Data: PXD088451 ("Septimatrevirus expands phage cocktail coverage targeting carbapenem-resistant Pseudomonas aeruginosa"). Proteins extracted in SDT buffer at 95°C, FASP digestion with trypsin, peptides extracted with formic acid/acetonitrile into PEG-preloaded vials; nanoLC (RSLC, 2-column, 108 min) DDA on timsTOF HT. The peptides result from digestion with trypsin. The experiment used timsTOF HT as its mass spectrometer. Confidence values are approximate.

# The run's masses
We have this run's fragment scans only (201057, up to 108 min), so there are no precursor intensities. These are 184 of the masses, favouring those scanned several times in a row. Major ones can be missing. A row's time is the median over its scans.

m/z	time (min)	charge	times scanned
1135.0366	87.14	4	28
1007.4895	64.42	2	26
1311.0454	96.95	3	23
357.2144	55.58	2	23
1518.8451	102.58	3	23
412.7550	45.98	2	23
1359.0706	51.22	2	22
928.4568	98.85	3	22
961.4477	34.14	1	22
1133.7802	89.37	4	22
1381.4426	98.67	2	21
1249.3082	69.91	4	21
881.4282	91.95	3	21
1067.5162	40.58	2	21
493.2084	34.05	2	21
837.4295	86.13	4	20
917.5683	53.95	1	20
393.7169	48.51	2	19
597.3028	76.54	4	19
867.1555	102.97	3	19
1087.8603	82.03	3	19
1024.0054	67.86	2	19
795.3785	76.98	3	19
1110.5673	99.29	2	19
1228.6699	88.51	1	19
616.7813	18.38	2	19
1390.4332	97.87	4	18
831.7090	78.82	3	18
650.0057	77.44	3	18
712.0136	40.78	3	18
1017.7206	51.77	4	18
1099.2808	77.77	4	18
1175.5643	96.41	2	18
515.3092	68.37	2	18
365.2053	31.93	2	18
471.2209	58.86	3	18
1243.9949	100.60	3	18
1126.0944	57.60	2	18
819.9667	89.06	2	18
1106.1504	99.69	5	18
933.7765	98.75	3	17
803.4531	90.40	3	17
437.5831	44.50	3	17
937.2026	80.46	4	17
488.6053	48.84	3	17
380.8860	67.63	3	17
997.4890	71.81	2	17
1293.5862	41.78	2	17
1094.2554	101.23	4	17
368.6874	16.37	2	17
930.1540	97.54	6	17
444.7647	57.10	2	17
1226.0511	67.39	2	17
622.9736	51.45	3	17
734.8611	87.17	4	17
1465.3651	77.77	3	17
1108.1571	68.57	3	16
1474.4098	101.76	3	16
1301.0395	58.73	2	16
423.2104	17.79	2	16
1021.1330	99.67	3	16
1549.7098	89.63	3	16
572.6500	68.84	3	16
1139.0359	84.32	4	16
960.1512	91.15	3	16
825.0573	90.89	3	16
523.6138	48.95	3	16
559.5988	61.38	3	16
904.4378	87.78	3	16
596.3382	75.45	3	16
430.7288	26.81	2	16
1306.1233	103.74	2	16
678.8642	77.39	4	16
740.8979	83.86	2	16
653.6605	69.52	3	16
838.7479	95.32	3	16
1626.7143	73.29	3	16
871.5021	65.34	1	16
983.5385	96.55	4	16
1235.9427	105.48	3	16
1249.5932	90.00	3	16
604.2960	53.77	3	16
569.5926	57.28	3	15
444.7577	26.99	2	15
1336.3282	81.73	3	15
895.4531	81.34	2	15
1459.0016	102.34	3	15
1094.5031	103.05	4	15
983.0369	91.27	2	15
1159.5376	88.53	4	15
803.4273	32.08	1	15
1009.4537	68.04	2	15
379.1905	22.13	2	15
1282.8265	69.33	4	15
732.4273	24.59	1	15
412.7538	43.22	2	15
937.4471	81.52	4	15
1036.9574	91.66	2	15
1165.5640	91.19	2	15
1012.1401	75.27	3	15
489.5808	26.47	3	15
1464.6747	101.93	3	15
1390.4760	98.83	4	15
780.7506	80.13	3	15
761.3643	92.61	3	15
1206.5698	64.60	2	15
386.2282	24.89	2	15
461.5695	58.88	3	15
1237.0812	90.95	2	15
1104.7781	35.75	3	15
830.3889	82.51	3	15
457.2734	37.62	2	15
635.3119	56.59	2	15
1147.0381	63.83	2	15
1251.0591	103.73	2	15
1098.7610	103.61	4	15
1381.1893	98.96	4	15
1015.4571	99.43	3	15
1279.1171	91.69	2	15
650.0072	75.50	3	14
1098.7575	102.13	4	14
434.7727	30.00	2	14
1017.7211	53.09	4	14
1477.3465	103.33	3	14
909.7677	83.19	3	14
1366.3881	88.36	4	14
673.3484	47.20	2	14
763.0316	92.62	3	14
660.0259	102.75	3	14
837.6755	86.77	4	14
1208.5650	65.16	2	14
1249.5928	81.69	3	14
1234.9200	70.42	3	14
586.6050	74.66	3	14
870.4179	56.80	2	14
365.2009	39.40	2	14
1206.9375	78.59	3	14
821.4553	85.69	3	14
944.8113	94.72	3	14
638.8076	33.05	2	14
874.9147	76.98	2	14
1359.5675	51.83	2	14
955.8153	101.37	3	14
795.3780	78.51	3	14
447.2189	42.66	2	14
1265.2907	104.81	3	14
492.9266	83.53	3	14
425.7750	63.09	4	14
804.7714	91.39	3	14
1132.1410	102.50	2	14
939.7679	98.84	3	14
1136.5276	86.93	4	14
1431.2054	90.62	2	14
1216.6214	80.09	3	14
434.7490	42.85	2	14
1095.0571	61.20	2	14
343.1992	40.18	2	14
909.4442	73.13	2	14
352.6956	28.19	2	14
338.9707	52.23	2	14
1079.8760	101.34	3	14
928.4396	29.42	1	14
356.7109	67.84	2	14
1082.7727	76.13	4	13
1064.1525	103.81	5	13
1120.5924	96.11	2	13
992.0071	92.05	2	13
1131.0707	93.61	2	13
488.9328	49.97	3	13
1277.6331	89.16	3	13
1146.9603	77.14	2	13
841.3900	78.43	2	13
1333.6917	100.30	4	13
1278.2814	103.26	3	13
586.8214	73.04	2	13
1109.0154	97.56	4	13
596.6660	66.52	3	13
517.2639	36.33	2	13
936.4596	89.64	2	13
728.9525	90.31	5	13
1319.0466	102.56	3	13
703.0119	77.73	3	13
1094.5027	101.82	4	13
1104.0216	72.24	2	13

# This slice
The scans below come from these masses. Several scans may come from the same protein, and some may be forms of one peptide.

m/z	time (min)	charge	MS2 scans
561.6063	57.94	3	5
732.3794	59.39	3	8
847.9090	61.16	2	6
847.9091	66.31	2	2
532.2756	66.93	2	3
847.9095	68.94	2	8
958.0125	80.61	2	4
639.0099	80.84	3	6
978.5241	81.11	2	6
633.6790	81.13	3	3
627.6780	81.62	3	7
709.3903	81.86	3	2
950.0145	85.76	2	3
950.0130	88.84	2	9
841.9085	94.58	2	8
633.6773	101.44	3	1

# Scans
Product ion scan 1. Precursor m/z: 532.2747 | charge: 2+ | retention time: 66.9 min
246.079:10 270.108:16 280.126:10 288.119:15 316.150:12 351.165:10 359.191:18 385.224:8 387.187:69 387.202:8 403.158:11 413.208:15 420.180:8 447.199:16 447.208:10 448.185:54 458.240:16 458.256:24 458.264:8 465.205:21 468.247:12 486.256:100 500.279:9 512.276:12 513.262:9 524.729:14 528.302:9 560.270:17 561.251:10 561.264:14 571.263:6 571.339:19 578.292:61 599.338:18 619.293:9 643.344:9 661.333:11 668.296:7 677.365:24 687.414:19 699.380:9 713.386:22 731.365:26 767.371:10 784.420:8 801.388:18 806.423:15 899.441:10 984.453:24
Sequence: ASEVVIGGANF, confident, 99%
Source protein: Virion protein (A0A6M4B7P5, Pseudomonas phage Epa15)
Marked peaks:
246.079 10 none
270.108 16 b3-18
280.126 10 y2
288.119 15 b3
316.150 12 internal SEV
351.165 10 y3
359.191 18 a4
385.224 8 none
387.187 69 b4
387.202 8 none
403.158 11 none
413.208 15 none
420.180 8 none
447.199 16 none
447.208 10 none
448.185 54 y5-17
458.240 16 none
458.256 24 none
458.264 8 none
465.205 21 y5
468.247 12 b5-18
486.256 100 b5
500.279 9 none
512.276 12 none
513.262 9 none
524.729 14 none
528.302 9 none
560.270 17 none
561.251 10 none
561.264 14 y6-17
571.263 6 none
571.339 19 none
578.292 61 y6
599.338 18 b6
619.293 9 none
643.344 9 none
661.333 11 none
668.296 7 none
677.365 24 y7
687.414 19 none
699.380 9 none
713.386 22 b8
731.365 26 none
767.371 10 none
784.420 8 b9
801.388 18 none
806.423 15 none
899.441 10 none
984.453 24 none

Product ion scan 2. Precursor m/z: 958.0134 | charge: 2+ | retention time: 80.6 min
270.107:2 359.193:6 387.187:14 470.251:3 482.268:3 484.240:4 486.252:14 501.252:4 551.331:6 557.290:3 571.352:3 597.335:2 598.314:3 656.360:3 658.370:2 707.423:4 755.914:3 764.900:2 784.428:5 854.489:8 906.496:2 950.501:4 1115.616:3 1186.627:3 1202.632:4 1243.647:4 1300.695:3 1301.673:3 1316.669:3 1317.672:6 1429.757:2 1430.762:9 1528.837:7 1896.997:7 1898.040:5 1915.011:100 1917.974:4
Sequence: no reliable match

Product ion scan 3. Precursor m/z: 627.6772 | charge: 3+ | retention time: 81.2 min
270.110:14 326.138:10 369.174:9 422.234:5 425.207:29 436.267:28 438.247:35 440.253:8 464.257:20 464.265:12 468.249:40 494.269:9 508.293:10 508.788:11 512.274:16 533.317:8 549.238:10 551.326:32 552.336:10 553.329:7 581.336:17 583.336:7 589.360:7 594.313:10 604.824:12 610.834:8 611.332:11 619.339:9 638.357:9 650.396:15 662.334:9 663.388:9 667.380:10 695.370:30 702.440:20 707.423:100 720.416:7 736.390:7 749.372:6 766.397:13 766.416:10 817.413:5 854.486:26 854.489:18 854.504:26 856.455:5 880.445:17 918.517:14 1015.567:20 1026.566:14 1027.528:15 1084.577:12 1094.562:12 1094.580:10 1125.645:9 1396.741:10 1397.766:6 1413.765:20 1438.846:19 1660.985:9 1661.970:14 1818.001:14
Sequence: AS(-18.01)EVVIGGANFFGVLGHPK, tentative, 55%; or ASE(-18.01)VVIGGANFFGVLGHPK, doubtful, 30%
Source protein: Virion protein (A0A6M4B7P5, Pseudomonas phage Epa15)
Marked peaks (best match):
270.110 14 b3
326.138 10 none
369.174 9 b4
422.234 5 none
425.207 29 none
436.267 28 none
438.247 35 y4
440.253 8 a5
464.257 20 none
464.265 12 none
468.249 40 b5
494.269 9 none
508.293 10 none
508.788 11 none
512.274 16 none
533.317 8 none
549.238 10 none
551.326 32 y5
552.336 10 none
553.329 7 none
581.336 17 b6
583.336 7 none
589.360 7 none
594.313 10 none
604.824 12 none
610.834 8 none
611.332 11 none
619.339 9 none
638.357 9 b7
650.396 15 y6
662.334 9 none
663.388 9 none
667.380 10 a8
695.370 30 b8
702.440 20 none
707.423 100 y7
720.416 7 none
736.390 7 none
749.372 6 none
766.397 13 none
766.416 10 b9
817.413 5 none
854.486 26 none
854.489 18 y8
854.504 26 none
856.455 5 none
880.445 17 b10
918.517 14 none
1015.567 20 none
1026.566 14 none
1027.528 15 b11
1084.577 12 none
1094.562 12 none
1094.580 10 none
1125.645 9 none
1396.741 10 y14-17
1397.766 6 none
1413.765 20 y14
1438.846 19 none
1660.985 9 none
1661.970 14 none
1818.001 14 none

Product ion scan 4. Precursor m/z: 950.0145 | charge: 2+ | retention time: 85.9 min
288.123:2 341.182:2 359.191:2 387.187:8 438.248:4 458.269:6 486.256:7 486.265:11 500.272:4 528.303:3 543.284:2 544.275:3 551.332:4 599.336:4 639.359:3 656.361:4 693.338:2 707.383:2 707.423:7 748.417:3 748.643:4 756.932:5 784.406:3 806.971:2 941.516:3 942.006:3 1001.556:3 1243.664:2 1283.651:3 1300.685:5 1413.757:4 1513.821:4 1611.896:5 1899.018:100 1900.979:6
Against scan 1, this peptide measures about 835.48 Da heavier. The peaks in common include that scan's b3, b4, b5, b6 and b9. Moved by the same mass: that scan's y5 to 1300.69 (y13 here), y6 to 1413.76 (y14 here).
Sequence: ASEVVIGGANFFGVLGHPK, confident, 99%
Source protein: Virion protein (A0A6M4B7P5, Pseudomonas phage Epa15)
Marked peaks:
288.123 2 b3
341.182 2 none
359.191 2 a4
387.187 8 b4
438.248 4 y4
458.269 6 none
486.256 7 b5
486.265 11 none
500.272 4 none
528.303 3 none
543.284 2 none
544.275 3 none
551.332 4 y5
599.336 4 b6
639.359 3 none
656.361 4 b7
693.338 2 none
707.383 2 y14(2+)
707.423 7 y7
748.417 3 y15-17(2+)
748.643 4 none
756.932 5 y15(2+)
784.406 3 b9
806.971 2 none
941.516 3 none
942.006 3 none
1001.556 3 y9
1243.664 2 y12
1283.651 3 y13-17
1300.685 5 y13
1413.757 4 y14
1513.821 4 none
1611.896 5 y16
1899.018 100 prec
1900.979 6 none

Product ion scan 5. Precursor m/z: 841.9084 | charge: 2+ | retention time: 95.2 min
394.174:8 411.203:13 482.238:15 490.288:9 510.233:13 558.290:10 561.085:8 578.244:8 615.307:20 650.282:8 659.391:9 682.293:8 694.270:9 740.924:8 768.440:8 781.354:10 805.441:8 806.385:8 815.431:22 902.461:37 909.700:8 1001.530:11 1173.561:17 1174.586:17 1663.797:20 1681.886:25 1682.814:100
Sequence: unassigned

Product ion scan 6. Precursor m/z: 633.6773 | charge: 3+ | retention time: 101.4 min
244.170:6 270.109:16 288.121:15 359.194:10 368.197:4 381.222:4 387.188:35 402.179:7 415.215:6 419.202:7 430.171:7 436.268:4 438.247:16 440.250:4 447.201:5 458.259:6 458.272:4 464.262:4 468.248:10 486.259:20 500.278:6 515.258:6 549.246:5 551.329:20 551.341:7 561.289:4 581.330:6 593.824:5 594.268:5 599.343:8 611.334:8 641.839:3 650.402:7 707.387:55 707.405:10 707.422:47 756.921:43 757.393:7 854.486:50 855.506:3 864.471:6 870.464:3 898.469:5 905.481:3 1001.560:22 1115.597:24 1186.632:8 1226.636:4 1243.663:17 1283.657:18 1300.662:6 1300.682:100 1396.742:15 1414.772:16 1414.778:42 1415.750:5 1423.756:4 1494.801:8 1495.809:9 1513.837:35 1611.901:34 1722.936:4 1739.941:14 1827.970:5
Same neutral mass as scan 4, in a different charge state, but 16 min later. Shared peaks include that scan's y5, y7, y9, y12, y13, y14(2+), y15(2+) and y16.
Sequence: ASEVVIGGANFFGVLGHPK, confident, 99%
Source protein: Virion protein (A0A6M4B7P5, Pseudomonas phage Epa15)
Marked peaks:
244.170 6 none
270.109 16 b3-18
288.121 15 b3
359.194 10 a4
368.197 4 none
381.222 4 y3
387.188 35 b4
402.179 7 none
415.215 6 none
419.202 7 none
430.171 7 none
436.268 4 none
438.247 16 y4
440.250 4 none
447.201 5 none
458.259 6 a5
458.272 4 none
464.262 4 none
468.248 10 b5-18
486.259 20 b5
500.278 6 none
515.258 6 none
549.246 5 none
551.329 20 y5
551.341 7 none
561.289 4 none
581.330 6 b6-18
593.824 5 y11(2+)
594.268 5 none
599.343 8 b6
611.334 8 none
641.839 3 none
650.402 7 y6
707.387 55 y14(2+)
707.405 10 none
707.422 47 y7
756.921 43 y15(2+)
757.393 7 none
854.486 50 y8
855.506 3 none
864.471 6 none
870.464 3 a10
898.469 5 b10
905.481 3 y18-18(2+)
1001.560 22 y9
1115.597 24 y10
1186.632 8 y11
1226.636 4 y12-17
1243.663 17 y12
1283.657 18 y13-17
1300.662 6 none
1300.682 100 y13
1396.742 15 y14-17
1414.772 16 none
1414.778 42 none
1415.750 5 none
1423.756 4 none
1494.801 8 none
1495.809 9 y15-17
1513.837 35 none
1611.901 34 y16
1722.936 4 y17-18
1739.941 14 none
1827.970 5 y18

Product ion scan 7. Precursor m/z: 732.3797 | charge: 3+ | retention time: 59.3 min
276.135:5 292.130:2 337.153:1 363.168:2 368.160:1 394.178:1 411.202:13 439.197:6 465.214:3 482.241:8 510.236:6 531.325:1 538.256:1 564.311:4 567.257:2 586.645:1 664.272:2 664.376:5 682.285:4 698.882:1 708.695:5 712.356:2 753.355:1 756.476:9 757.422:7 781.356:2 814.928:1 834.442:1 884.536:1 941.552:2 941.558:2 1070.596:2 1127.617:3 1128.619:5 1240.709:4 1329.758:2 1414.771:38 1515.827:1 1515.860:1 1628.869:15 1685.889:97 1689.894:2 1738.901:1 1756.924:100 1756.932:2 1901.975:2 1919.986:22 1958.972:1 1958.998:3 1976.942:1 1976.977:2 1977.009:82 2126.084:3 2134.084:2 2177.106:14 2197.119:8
Sequence: unidentified

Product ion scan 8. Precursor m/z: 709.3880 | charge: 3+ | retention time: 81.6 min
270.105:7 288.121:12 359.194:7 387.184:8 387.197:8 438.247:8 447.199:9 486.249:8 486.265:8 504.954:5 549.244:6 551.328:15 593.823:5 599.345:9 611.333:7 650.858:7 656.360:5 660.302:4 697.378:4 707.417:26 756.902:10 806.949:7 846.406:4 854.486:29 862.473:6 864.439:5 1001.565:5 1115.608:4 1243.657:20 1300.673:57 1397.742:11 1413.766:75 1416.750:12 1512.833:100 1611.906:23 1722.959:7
Relative to scan 4, this peptide measures about 227.13 Da heavier. Recurring here: scan 4's y4, y5, y7, y9, y12, y13, y14 and y16.
Sequence: ARASEVVIGGANFFGVLGHPK, confident, 99%
Source protein: Virion protein (A0A6M4B7P5, Pseudomonas phage Epa15)
Marked peaks:
270.105 7 none
288.121 12 internal ASE
359.194 7 none
387.184 8 none
387.197 8 none
438.247 8 y4
447.199 9 none
486.249 8 none
486.265 8 none
504.954 5 none
549.244 6 none
551.328 15 y5
593.823 5 y11(2+)
599.345 9 none
611.333 7 none
650.858 7 none
656.360 5 none
660.302 4 none
697.378 4 none
707.417 26 y7
756.902 10 none
806.949 7 none
846.406 4 none
854.486 29 y8
862.473 6 y17-17(2+)
864.439 5 none
1001.565 5 y9
1115.608 4 y10
1243.657 20 y12
1300.673 57 y13
1397.742 11 none
1413.766 75 y14
1416.750 12 none
1512.833 100 y15
1611.906 23 y16
1722.959 7 y17-18

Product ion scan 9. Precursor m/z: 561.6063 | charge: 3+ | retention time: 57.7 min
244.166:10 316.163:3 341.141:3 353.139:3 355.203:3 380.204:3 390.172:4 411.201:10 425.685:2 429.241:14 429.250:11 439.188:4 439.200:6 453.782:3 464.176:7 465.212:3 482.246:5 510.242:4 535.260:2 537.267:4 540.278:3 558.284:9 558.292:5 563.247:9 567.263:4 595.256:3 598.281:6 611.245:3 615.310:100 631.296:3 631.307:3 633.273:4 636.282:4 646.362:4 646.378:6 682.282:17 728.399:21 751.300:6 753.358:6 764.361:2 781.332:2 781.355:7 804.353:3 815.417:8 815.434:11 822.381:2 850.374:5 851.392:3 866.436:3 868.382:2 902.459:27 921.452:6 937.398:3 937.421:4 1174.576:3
Sequence: unknown

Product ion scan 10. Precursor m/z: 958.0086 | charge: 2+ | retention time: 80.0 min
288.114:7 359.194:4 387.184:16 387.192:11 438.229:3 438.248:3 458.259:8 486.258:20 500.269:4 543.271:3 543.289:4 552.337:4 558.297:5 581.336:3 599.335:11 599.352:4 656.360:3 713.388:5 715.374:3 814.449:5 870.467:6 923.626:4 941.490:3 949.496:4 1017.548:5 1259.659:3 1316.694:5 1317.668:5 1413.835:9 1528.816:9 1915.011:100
Sequence: ASEVVIGGANFFGVLGH(+15.99)PK, doubtful, 20%; or ASEVVIGGANFFGVLGHP(+15.99)K, doubtful, 5%
Source protein: Virion protein (A0A6M4B7P5, Pseudomonas phage Epa15), if the peptide is right
Marked peaks (best match):
288.114 7 b3
359.194 4 a4
387.184 16 b4
387.192 11 none
438.229 3 none
438.248 3 none
458.259 8 a5
486.258 20 b5
500.269 4 none
543.271 3 none
543.289 4 none
552.337 4 none
558.297 5 none
581.336 3 b6-18
599.335 11 b6
599.352 4 none
656.360 3 b7
713.388 5 b8
715.374 3 y14(2+)
814.449 5 y16(2+)
870.467 6 y8
923.626 4 none
941.490 3 none
949.496 4 prec-17(2+)
1017.548 5 y9
1259.659 3 y12
1316.694 5 y13
1317.668 5 none
1413.835 9 none
1528.816 9 y15
1915.011 100 prec

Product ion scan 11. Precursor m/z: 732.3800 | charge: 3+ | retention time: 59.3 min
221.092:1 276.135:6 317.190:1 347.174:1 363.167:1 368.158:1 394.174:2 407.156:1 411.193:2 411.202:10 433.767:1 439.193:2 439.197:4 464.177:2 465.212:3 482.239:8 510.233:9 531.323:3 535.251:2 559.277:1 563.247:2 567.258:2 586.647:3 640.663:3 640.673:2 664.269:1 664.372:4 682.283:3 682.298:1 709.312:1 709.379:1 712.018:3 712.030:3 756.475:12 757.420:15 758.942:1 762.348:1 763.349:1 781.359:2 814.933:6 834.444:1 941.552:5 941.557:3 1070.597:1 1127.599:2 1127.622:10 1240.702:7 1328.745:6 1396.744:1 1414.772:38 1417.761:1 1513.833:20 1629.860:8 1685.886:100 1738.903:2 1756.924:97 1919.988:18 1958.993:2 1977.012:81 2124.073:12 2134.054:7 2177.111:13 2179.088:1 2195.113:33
Sequence: unknown

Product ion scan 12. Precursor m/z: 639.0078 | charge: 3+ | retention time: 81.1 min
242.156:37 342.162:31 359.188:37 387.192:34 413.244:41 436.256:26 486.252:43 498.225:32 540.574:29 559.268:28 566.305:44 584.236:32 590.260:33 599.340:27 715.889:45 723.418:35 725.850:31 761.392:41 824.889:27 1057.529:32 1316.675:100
Sequence: ASEVVIGGANFFGVLGH(+15.99)PK, doubtful, 25%; or ASEVVIGGANFFGVLGHP(+15.99)K, doubtful, 10%
Source protein: Virion protein (A0A6M4B7P5, Pseudomonas phage Epa15), if the peptide is right
Marked peaks (best match):
242.156 37 none
342.162 31 none
359.188 37 none
387.192 34 b4
413.244 41 none
436.256 26 none
486.252 43 b5
498.225 32 none
540.574 29 none
559.268 28 none
566.305 44 y10(2+)
584.236 32 none
590.260 33 none
599.340 27 b6
715.889 45 none
723.418 35 y7
725.850 31 none
761.392 41 none
824.889 27 none
1057.529 32 none
1316.675 100 y13

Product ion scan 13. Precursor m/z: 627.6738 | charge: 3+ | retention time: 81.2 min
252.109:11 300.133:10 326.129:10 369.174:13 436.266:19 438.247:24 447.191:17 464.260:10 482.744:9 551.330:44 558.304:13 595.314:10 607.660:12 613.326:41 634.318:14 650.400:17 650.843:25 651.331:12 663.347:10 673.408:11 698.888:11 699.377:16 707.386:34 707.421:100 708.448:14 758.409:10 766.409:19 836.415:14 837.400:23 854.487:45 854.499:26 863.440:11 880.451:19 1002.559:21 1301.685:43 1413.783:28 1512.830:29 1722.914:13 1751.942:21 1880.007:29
Compared with scan 6, this peptide measures about 18.01 Da lighter. The peaks in common include that scan's y4, y5, y6, y7, y8 and y14(2+). Shifted by that mass: that scan's b4 to 369.17, b10 to 880.45.
Sequence: AS(-18.01)EVVIGGANFFGVLGHPK, tentative, 55%; or ASE(-18.01)VVIGGANFFGVLGHPK, doubtful, 35%
Source protein: Virion protein (A0A6M4B7P5, Pseudomonas phage Epa15)
Marked peaks (best match):
252.109 11 none
300.133 10 none
326.129 10 none
369.174 13 b4
436.266 19 none
438.247 24 y4
447.191 17 none
464.260 10 none
482.744 9 none
551.330 44 y5
558.304 13 y10(2+)
595.314 10 none
607.660 12 none
613.326 41 none
634.318 14 none
650.400 17 y6
650.843 25 y13(2+)
651.331 12 none
663.347 10 none
673.408 11 none
698.888 11 none
699.377 16 none
707.386 34 y14(2+)
707.421 100 y7
708.448 14 none
758.409 10 none
766.409 19 b9
836.415 14 none
837.400 23 none
854.487 45 y8
854.499 26 none
863.440 11 none
880.451 19 b10
1002.559 21 none
1301.685 43 none
1413.783 28 none
1512.830 29 y15
1722.914 13 none
1751.942 21 none
1880.007 29 none

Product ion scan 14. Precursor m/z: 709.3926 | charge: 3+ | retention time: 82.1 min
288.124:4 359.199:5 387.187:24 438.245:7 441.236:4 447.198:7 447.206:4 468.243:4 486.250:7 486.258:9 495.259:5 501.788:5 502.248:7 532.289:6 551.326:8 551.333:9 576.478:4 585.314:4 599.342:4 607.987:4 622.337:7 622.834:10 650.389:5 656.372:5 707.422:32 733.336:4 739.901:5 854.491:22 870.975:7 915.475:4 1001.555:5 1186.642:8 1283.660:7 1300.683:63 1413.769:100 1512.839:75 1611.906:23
The same precursor as scan 8 and at about the same time. Shared peaks include scan 8's y5, y7, y8, y9, y13, y14, y15 and y16.
Sequence: ARASEVVIGGANFFGVLGHPK, confident, 99%
Source protein: Virion protein (A0A6M4B7P5, Pseudomonas phage Epa15)
Marked peaks:
288.124 4 none
359.199 5 none
387.187 24 internal ASEV
438.245 7 y4
441.236 4 none
447.198 7 none
447.206 4 none
468.243 4 none
486.250 7 none
486.258 9 none
495.259 5 none
501.788 5 none
502.248 7 none
532.289 6 none
551.326 8 none
551.333 9 y5
576.478 4 none
585.314 4 y11-17(2+)
599.342 4 none
607.987 4 none
622.337 7 y12(2+)
622.834 10 y12(2+) M+1
650.389 5 none
656.372 5 none
707.422 32 y7
733.336 4 none
739.901 5 none
854.491 22 y8
870.975 7 y17(2+)
915.475 4 none
1001.555 5 y9
1186.642 8 y11
1283.660 7 y13-17
1300.683 63 y13
1413.769 100 y14
1512.839 75 y15
1611.906 23 y16

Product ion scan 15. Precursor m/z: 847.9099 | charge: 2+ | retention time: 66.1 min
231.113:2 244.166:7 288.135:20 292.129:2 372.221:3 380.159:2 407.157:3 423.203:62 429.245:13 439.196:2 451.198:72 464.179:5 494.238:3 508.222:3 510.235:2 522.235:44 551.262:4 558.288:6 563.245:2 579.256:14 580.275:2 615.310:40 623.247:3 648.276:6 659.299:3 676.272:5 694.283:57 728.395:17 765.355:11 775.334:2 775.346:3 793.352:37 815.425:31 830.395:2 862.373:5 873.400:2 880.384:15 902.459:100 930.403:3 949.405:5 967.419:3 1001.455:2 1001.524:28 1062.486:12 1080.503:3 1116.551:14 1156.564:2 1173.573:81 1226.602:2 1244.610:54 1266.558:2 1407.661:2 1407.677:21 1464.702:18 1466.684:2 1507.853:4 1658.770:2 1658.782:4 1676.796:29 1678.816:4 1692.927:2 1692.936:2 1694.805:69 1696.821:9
Sequence: AFGYAGDVS(+27.99)ALGEGQPK, doubtful, 35%
Source protein: Virion protein (A0A6M4B7P5, Pseudomonas phage Epa15), if the peptide is right
Marked peaks:
231.113 2 none
244.166 7 y2
288.135 20 none
292.129 2 none
372.221 3 y3
380.159 2 none
407.157 3 none
423.203 62 none
429.245 13 y4
439.196 2 b4
451.198 72 none
464.179 5 none
494.238 3 none
508.222 3 none
510.235 2 b5
522.235 44 none
551.262 4 none
558.288 6 y5
563.245 2 none
579.256 14 none
580.275 2 none
615.310 40 y6
623.247 3 none
648.276 6 none
659.299 3 none
676.272 5 none
694.283 57 none
728.395 17 y7
765.355 11 none
775.334 2 none
775.346 3 none
793.352 37 none
815.425 31 none
830.395 2 none
862.373 5 none
873.400 2 none
880.384 15 none
902.459 100 none
930.403 3 none
949.405 5 b10-18
967.419 3 b10
1001.455 2 none
1001.524 28 none
1062.486 12 b11-18
1080.503 3 b11
1116.551 14 none
1156.564 2 none
1173.573 81 none
1226.602 2 none
1244.610 54 none
1266.558 2 b13
1407.661 2 none
1407.677 21 none
1464.702 18 none
1466.684 2 none
1507.853 4 none
1658.770 2 none
1658.782 4 none
1676.796 29 none
1678.816 4 none
1692.927 2 none
1692.936 2 none
1694.805 69 prec
1696.821 9 none

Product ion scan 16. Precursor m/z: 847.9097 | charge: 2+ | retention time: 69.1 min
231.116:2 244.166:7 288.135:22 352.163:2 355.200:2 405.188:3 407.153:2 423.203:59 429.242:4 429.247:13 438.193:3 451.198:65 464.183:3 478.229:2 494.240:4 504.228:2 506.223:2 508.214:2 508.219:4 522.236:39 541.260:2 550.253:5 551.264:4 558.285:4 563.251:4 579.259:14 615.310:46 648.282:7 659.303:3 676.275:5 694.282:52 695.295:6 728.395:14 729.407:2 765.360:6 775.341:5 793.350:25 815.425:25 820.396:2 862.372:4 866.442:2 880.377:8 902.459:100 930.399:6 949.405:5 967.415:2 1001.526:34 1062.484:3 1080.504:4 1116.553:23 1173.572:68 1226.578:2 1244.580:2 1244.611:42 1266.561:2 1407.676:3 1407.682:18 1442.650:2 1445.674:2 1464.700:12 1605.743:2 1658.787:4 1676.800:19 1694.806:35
Sequence: (+27.99)-AFGYAGDVASLGEGQPK, doubtful, 15%; or (+27.99)-AFGYAGDVSALGEGQPK, doubtful, 15%; or AFGYAGDVS(+27.99)ALGEGQPK, doubtful, 5%
Marked peaks (best match):
231.116 2 none
244.166 7 y2
288.135 22 none
352.163 2 none
355.200 2 y3-17
405.188 3 none
407.153 2 none
423.203 59 none
429.242 4 none
429.247 13 y4
438.193 3 none
451.198 65 none
464.183 3 none
478.229 2 none
494.240 4 none
504.228 2 none
506.223 2 none
508.214 2 none
508.219 4 none
522.236 39 none
541.260 2 y5-17
550.253 5 none
551.264 4 none
558.285 4 y5
563.251 4 none
579.259 14 none
615.310 46 y6
648.282 7 none
659.303 3 none
676.275 5 none
694.282 52 none
695.295 6 none
728.395 14 y7
729.407 2 none
765.360 6 none
775.341 5 none
793.350 25 none
815.425 25 y8
820.396 2 none
862.372 4 b9-18
866.442 2 none
880.377 8 b9
902.459 100 none
930.399 6 none
949.405 5 b10-18
967.415 2 b10
1001.526 34 none
1062.484 3 b11-18
1080.504 4 b11
1116.553 23 none
1173.572 68 none
1226.578 2 none
1244.580 2 none
1244.611 42 none
1266.561 2 b13
1407.676 3 none
1407.682 18 none
1442.650 2 none
1445.674 2 none
1464.700 12 none
1605.743 2 none
1658.787 4 none
1676.800 19 none
1694.806 35 prec

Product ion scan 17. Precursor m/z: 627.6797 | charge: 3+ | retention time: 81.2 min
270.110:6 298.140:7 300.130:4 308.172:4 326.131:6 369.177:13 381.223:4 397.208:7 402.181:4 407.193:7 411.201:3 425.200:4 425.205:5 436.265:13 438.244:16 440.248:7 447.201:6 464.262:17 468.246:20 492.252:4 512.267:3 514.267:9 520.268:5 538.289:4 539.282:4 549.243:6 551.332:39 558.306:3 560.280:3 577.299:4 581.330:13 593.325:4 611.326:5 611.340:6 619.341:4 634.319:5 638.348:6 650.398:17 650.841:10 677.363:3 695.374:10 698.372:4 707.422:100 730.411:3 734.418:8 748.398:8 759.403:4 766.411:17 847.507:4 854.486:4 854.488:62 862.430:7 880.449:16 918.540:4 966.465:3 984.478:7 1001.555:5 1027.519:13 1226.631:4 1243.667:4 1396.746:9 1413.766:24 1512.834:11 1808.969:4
Against scan 6, this peptide measures about 17.99 Da lighter. The peaks in common include that scan's y3, y4, y5, y6, y7, y8, y9 and y12.
Sequence: AS(-18.01)EVVIGGANFFGVLGHPK, tentative, 55%; or ASE(-18.01)VVIGGANFFGVLGHPK, doubtful, 30%
Source protein: Virion protein (A0A6M4B7P5, Pseudomonas phage Epa15)
Marked peaks (best match):
270.110 6 b3
298.140 7 internal S(-18.01)EV
300.130 4 internal GGAN
308.172 4 internal LGH
326.131 6 none
369.177 13 b4
381.223 4 y3
397.208 7 internal S(-18.01)EVV
402.181 4 none
407.193 7 none
411.201 3 none
425.200 4 none
425.205 5 none
436.265 13 none
438.244 16 y4
440.248 7 a5
447.201 6 none
464.262 17 none
468.246 20 b5
492.252 4 none
512.267 3 none
514.267 9 none
520.268 5 none
538.289 4 none
539.282 4 none
549.243 6 none
551.332 39 y5
558.306 3 y10(2+)
560.280 3 none
577.299 4 none
581.330 13 b6
593.325 4 none
611.326 5 none
611.340 6 none
619.341 4 none
634.319 5 none
638.348 6 b7
650.398 17 y6
650.841 10 y13(2+)
677.363 3 b8-18
695.374 10 b8
698.372 4 none
707.422 100 y7
730.411 3 none
734.418 8 none
748.398 8 b9-18
759.403 4 none
766.411 17 b9
847.507 4 none
854.486 4 none
854.488 62 y8
862.430 7 b10-18
880.449 16 b10
918.540 4 none
966.465 3 none
984.478 7 none
1001.555 5 y9
1027.519 13 b11
1226.631 4 y12-17
1243.667 4 y12
1396.746 9 y14-17
1413.766 24 y14
1512.834 11 y15
1808.969 4 none

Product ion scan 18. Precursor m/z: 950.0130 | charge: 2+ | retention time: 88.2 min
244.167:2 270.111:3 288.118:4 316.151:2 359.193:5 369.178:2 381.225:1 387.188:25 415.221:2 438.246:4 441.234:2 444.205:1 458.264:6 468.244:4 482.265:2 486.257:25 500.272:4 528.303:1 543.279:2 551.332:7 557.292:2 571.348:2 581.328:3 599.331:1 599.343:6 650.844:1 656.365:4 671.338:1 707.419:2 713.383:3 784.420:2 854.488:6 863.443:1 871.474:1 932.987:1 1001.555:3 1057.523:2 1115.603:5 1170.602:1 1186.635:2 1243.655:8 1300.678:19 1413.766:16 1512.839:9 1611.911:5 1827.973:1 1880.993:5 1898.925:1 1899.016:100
Same neutral mass as scan 6, in a different charge state, but 13 min earlier. The peaks in common include that scan's y8, y9, y10, y11, y12, y13, y16 and y18.
Sequence: ASEVVIGGANFFGVLGHPK, confident, 99%
Source protein: Virion protein (A0A6M4B7P5, Pseudomonas phage Epa15)
Marked peaks:
244.167 2 y2
270.111 3 b3-18
288.118 4 b3
316.151 2 internal SEV
359.193 5 a4
369.178 2 b4-18
381.225 1 y3
387.188 25 b4
415.221 2 internal SEVV
438.246 4 y4
441.234 2 none
444.205 1 none
458.264 6 a5
468.244 4 b5-18
482.265 2 none
486.257 25 b5
500.272 4 none
528.303 1 none
543.279 2 none
551.332 7 y5
557.292 2 none
571.348 2 a6
581.328 3 b6-18
599.331 1 none
599.343 6 b6
650.844 1 y13(2+)
656.365 4 b7
671.338 1 none
707.419 2 y7
713.383 3 b8
784.420 2 b9
854.488 6 y8
863.443 1 none
871.474 1 none
932.987 1 none
1001.555 3 y9
1057.523 2 none
1115.603 5 y10
1170.602 1 none
1186.635 2 y11
1243.655 8 y12
1300.678 19 y13
1413.766 16 y14
1512.839 9 y15
1611.911 5 y16
1827.973 1 y18
1880.993 5 none
1898.925 1 none
1899.016 100 prec

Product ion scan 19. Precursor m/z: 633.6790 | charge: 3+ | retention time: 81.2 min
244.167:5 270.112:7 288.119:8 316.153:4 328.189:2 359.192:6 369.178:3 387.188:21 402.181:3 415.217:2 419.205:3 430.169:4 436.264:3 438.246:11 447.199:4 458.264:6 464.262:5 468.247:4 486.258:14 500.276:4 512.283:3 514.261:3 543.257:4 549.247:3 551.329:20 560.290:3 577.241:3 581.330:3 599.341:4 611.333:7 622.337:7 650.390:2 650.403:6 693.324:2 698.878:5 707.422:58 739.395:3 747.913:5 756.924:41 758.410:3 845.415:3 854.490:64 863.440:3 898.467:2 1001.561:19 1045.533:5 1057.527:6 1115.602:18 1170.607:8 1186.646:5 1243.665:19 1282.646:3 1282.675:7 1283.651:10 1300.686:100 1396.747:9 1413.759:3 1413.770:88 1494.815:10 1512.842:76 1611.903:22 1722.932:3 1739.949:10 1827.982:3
Same neutral mass as scan 4, at another charge, but 5 min earlier. Shared peaks include scan 4's y5, y7, y9, y12, y13, y14, y15(2+) and y16.
Sequence: ASEVVIGGANFFGVLGHPK, confident, 99%
Source protein: Virion protein (A0A6M4B7P5, Pseudomonas phage Epa15)
Marked peaks:
244.167 5 y2
270.112 7 b3-18
288.119 8 b3
316.153 4 internal SEV
328.189 2 internal EVV
359.192 6 a4
369.178 3 b4-18
387.188 21 b4
402.181 3 none
415.217 2 internal SEVV
419.205 3 none
430.169 4 none
436.264 3 none
438.246 11 y4
447.199 4 none
458.264 6 a5
464.262 5 none
468.247 4 b5-18
486.258 14 b5
500.276 4 none
512.283 3 none
514.261 3 none
543.257 4 none
549.247 3 none
551.329 20 y5
560.290 3 none
577.241 3 none
581.330 3 b6-18
599.341 4 b6
611.333 7 none
622.337 7 y12(2+)
650.390 2 none
650.403 6 y6
693.324 2 none
698.878 5 y14-17(2+)
707.422 58 y7
739.395 3 none
747.913 5 none
756.924 41 y15(2+)
758.410 3 none
845.415 3 none
854.490 64 y8
863.440 3 none
898.467 2 b10
1001.561 19 y9
1045.533 5 b11
1057.527 6 none
1115.602 18 y10
1170.607 8 none
1186.646 5 y11
1243.665 19 y12
1282.646 3 none
1282.675 7 none
1283.651 10 y13-17
1300.686 100 y13
1396.747 9 y14-17
1413.759 3 y14
1413.770 88 none
1494.815 10 none
1512.842 76 y15
1611.903 22 y16
1722.932 3 y17-18
1739.949 10 none
1827.982 3 y18

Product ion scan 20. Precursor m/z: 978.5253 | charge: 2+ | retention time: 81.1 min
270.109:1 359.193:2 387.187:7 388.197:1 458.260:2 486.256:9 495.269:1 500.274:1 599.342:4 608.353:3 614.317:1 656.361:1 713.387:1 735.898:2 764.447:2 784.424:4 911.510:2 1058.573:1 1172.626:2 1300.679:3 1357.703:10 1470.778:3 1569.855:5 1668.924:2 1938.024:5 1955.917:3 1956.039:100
Compared with scan 19, this peptide measures about 57.02 Da heavier. Recurring here: that scan's b4, b5 and b6. Moved by the same mass: that scan's y4 to 495.27, y5 to 608.35, y7 to 764.45, y8 to 911.51, y9 to 1058.57.
Sequence: ASEVVIGGANFFGVLGH(+57.02)PK, leaning, 65%; or ASEVVIGGANFFGVLGHPK(+57.02), doubtful, 10%
Source protein: Virion protein (A0A6M4B7P5, Pseudomonas phage Epa15), if the peptide is right
Marked peaks (best match):
270.109 1 b3-18
359.193 2 a4
387.187 7 b4
388.197 1 none
458.260 2 a5
486.256 9 b5
495.269 1 y4
500.274 1 none
599.342 4 b6
608.353 3 y5
614.317 1 none
656.361 1 b7
713.387 1 b8
735.898 2 y14(2+)
764.447 2 y7
784.424 4 b9
911.510 2 y8
1058.573 1 y9
1172.626 2 y10
1300.679 3 y12
1357.703 10 y13
1470.778 3 y14
1569.855 5 y15
1668.924 2 y16
1938.024 5 none
1955.917 3 none
1956.039 100 prec

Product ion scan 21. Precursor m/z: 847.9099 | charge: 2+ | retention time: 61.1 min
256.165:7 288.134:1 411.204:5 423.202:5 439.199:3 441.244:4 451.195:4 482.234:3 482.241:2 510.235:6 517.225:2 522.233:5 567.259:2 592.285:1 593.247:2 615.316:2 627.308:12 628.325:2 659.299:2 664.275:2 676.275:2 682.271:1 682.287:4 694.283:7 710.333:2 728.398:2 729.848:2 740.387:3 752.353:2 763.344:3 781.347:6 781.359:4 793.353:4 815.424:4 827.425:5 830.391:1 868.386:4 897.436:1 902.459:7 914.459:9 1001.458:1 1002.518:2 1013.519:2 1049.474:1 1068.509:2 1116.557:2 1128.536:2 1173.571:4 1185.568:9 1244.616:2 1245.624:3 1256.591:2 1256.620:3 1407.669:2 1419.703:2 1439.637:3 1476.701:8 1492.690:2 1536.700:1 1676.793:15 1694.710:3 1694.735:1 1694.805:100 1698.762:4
Sequence: no peptide assigned

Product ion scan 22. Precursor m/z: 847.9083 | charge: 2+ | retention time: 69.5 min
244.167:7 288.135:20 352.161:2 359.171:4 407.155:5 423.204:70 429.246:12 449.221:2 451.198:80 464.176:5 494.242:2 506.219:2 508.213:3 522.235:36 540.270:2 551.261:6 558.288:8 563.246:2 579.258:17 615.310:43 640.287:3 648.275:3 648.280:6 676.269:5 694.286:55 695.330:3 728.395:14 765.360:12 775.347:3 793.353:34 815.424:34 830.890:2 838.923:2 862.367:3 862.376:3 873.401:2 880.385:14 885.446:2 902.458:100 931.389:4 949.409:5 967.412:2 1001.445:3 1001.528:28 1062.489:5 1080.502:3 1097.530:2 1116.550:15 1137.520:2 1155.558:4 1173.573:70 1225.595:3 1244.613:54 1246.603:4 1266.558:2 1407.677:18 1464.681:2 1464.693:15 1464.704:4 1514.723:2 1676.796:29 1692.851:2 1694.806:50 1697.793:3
Sequence: (+27.99)-AFGYAGDVASLGEGQPK, doubtful, 25%; or (+27.99)-AFGYAGDVSALGEGQPK, doubtful, 10%
Marked peaks (best match):
244.167 7 y2
288.135 20 none
352.161 2 none
359.171 4 none
407.155 5 none
423.204 70 none
429.246 12 y4
449.221 2 none
451.198 80 none
464.176 5 none
494.242 2 none
506.219 2 none
508.213 3 none
522.235 36 none
540.270 2 none
551.261 6 none
558.288 8 y5
563.246 2 none
579.258 17 none
615.310 43 y6
640.287 3 none
648.275 3 none
648.280 6 none
676.269 5 none
694.286 55 none
695.330 3 none
728.395 14 y7
765.360 12 none
775.347 3 none
793.353 34 none
815.424 34 y8
830.890 2 none
838.923 2 none
862.367 3 none
862.376 3 b9-18
873.401 2 none
880.385 14 b9
885.446 2 none
902.458 100 none
931.389 4 none
949.409 5 b10-18
967.412 2 b10
1001.445 3 none
1001.528 28 none
1062.489 5 b11-18
1080.502 3 b11
1097.530 2 none
1116.550 15 none
1137.520 2 b12
1155.558 4 none
1173.573 70 none
1225.595 3 none
1244.613 54 none
1246.603 4 none
1266.558 2 b13
1407.677 18 none
1464.681 2 none
1464.693 15 none
1464.704 4 none
1514.723 2 none
1676.796 29 none
1692.851 2 none
1694.806 50 prec
1697.793 3 none

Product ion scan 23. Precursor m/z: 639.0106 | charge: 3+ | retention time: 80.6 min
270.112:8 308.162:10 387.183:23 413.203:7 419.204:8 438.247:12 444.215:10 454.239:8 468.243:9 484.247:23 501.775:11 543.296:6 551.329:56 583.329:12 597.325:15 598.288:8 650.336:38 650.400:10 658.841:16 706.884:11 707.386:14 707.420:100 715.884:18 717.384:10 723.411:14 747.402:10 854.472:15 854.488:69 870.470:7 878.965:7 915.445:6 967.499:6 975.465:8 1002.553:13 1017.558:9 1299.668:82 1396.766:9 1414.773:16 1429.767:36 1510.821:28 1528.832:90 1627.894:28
Sequence: no confident match

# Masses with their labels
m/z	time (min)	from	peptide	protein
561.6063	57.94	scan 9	no label	-
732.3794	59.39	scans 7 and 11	no label	-
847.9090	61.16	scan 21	no label	-
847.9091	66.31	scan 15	AFGYAGDVS(+27.99)ALGEGQPK (only a guess)	Virion protein (A0A6M4B7P5), if the peptide is right
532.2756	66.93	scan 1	ASEVVIGGANF	Virion protein (A0A6M4B7P5)
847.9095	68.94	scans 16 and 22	(+27.99)-AFGYAGDVASLGEGQPK (only a guess)	-
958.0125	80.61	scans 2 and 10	ASEVVIGGANFFGVLGH(+15.99)PK (only a guess)	Virion protein (A0A6M4B7P5), if the peptide is right
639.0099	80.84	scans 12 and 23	ASEVVIGGANFFGVLGH(+15.99)PK (only a guess)	Virion protein (A0A6M4B7P5), if the peptide is right
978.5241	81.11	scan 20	ASEVVIGGANFFGVLGH(+57.02)PK (uncertain)	Virion protein (A0A6M4B7P5), if the peptide is right
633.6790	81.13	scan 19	ASEVVIGGANFFGVLGHPK	Virion protein (A0A6M4B7P5)
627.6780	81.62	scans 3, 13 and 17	AS(-18.01)EVVIGGANFFGVLGHPK (site uncertain)	Virion protein (A0A6M4B7P5)
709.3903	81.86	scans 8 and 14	ARASEVVIGGANFFGVLGHPK	Virion protein (A0A6M4B7P5)
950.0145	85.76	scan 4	ASEVVIGGANFFGVLGHPK	Virion protein (A0A6M4B7P5)
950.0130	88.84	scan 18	ASEVVIGGANFFGVLGHPK	Virion protein (A0A6M4B7P5)
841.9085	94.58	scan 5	no label	-
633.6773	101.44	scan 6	ASEVVIGGANFFGVLGHPK	Virion protein (A0A6M4B7P5)

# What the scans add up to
- Scans 1, 3, 4, 6, 8, 13, 14, 17, 18 and 19: 3 peptides of Virion protein (A0A6M4B7P5, Pseudomonas phage Epa15). These scans cover residues 72-92 of its 211 residues. Scans 10, 12, 15 and 20 may belong here too.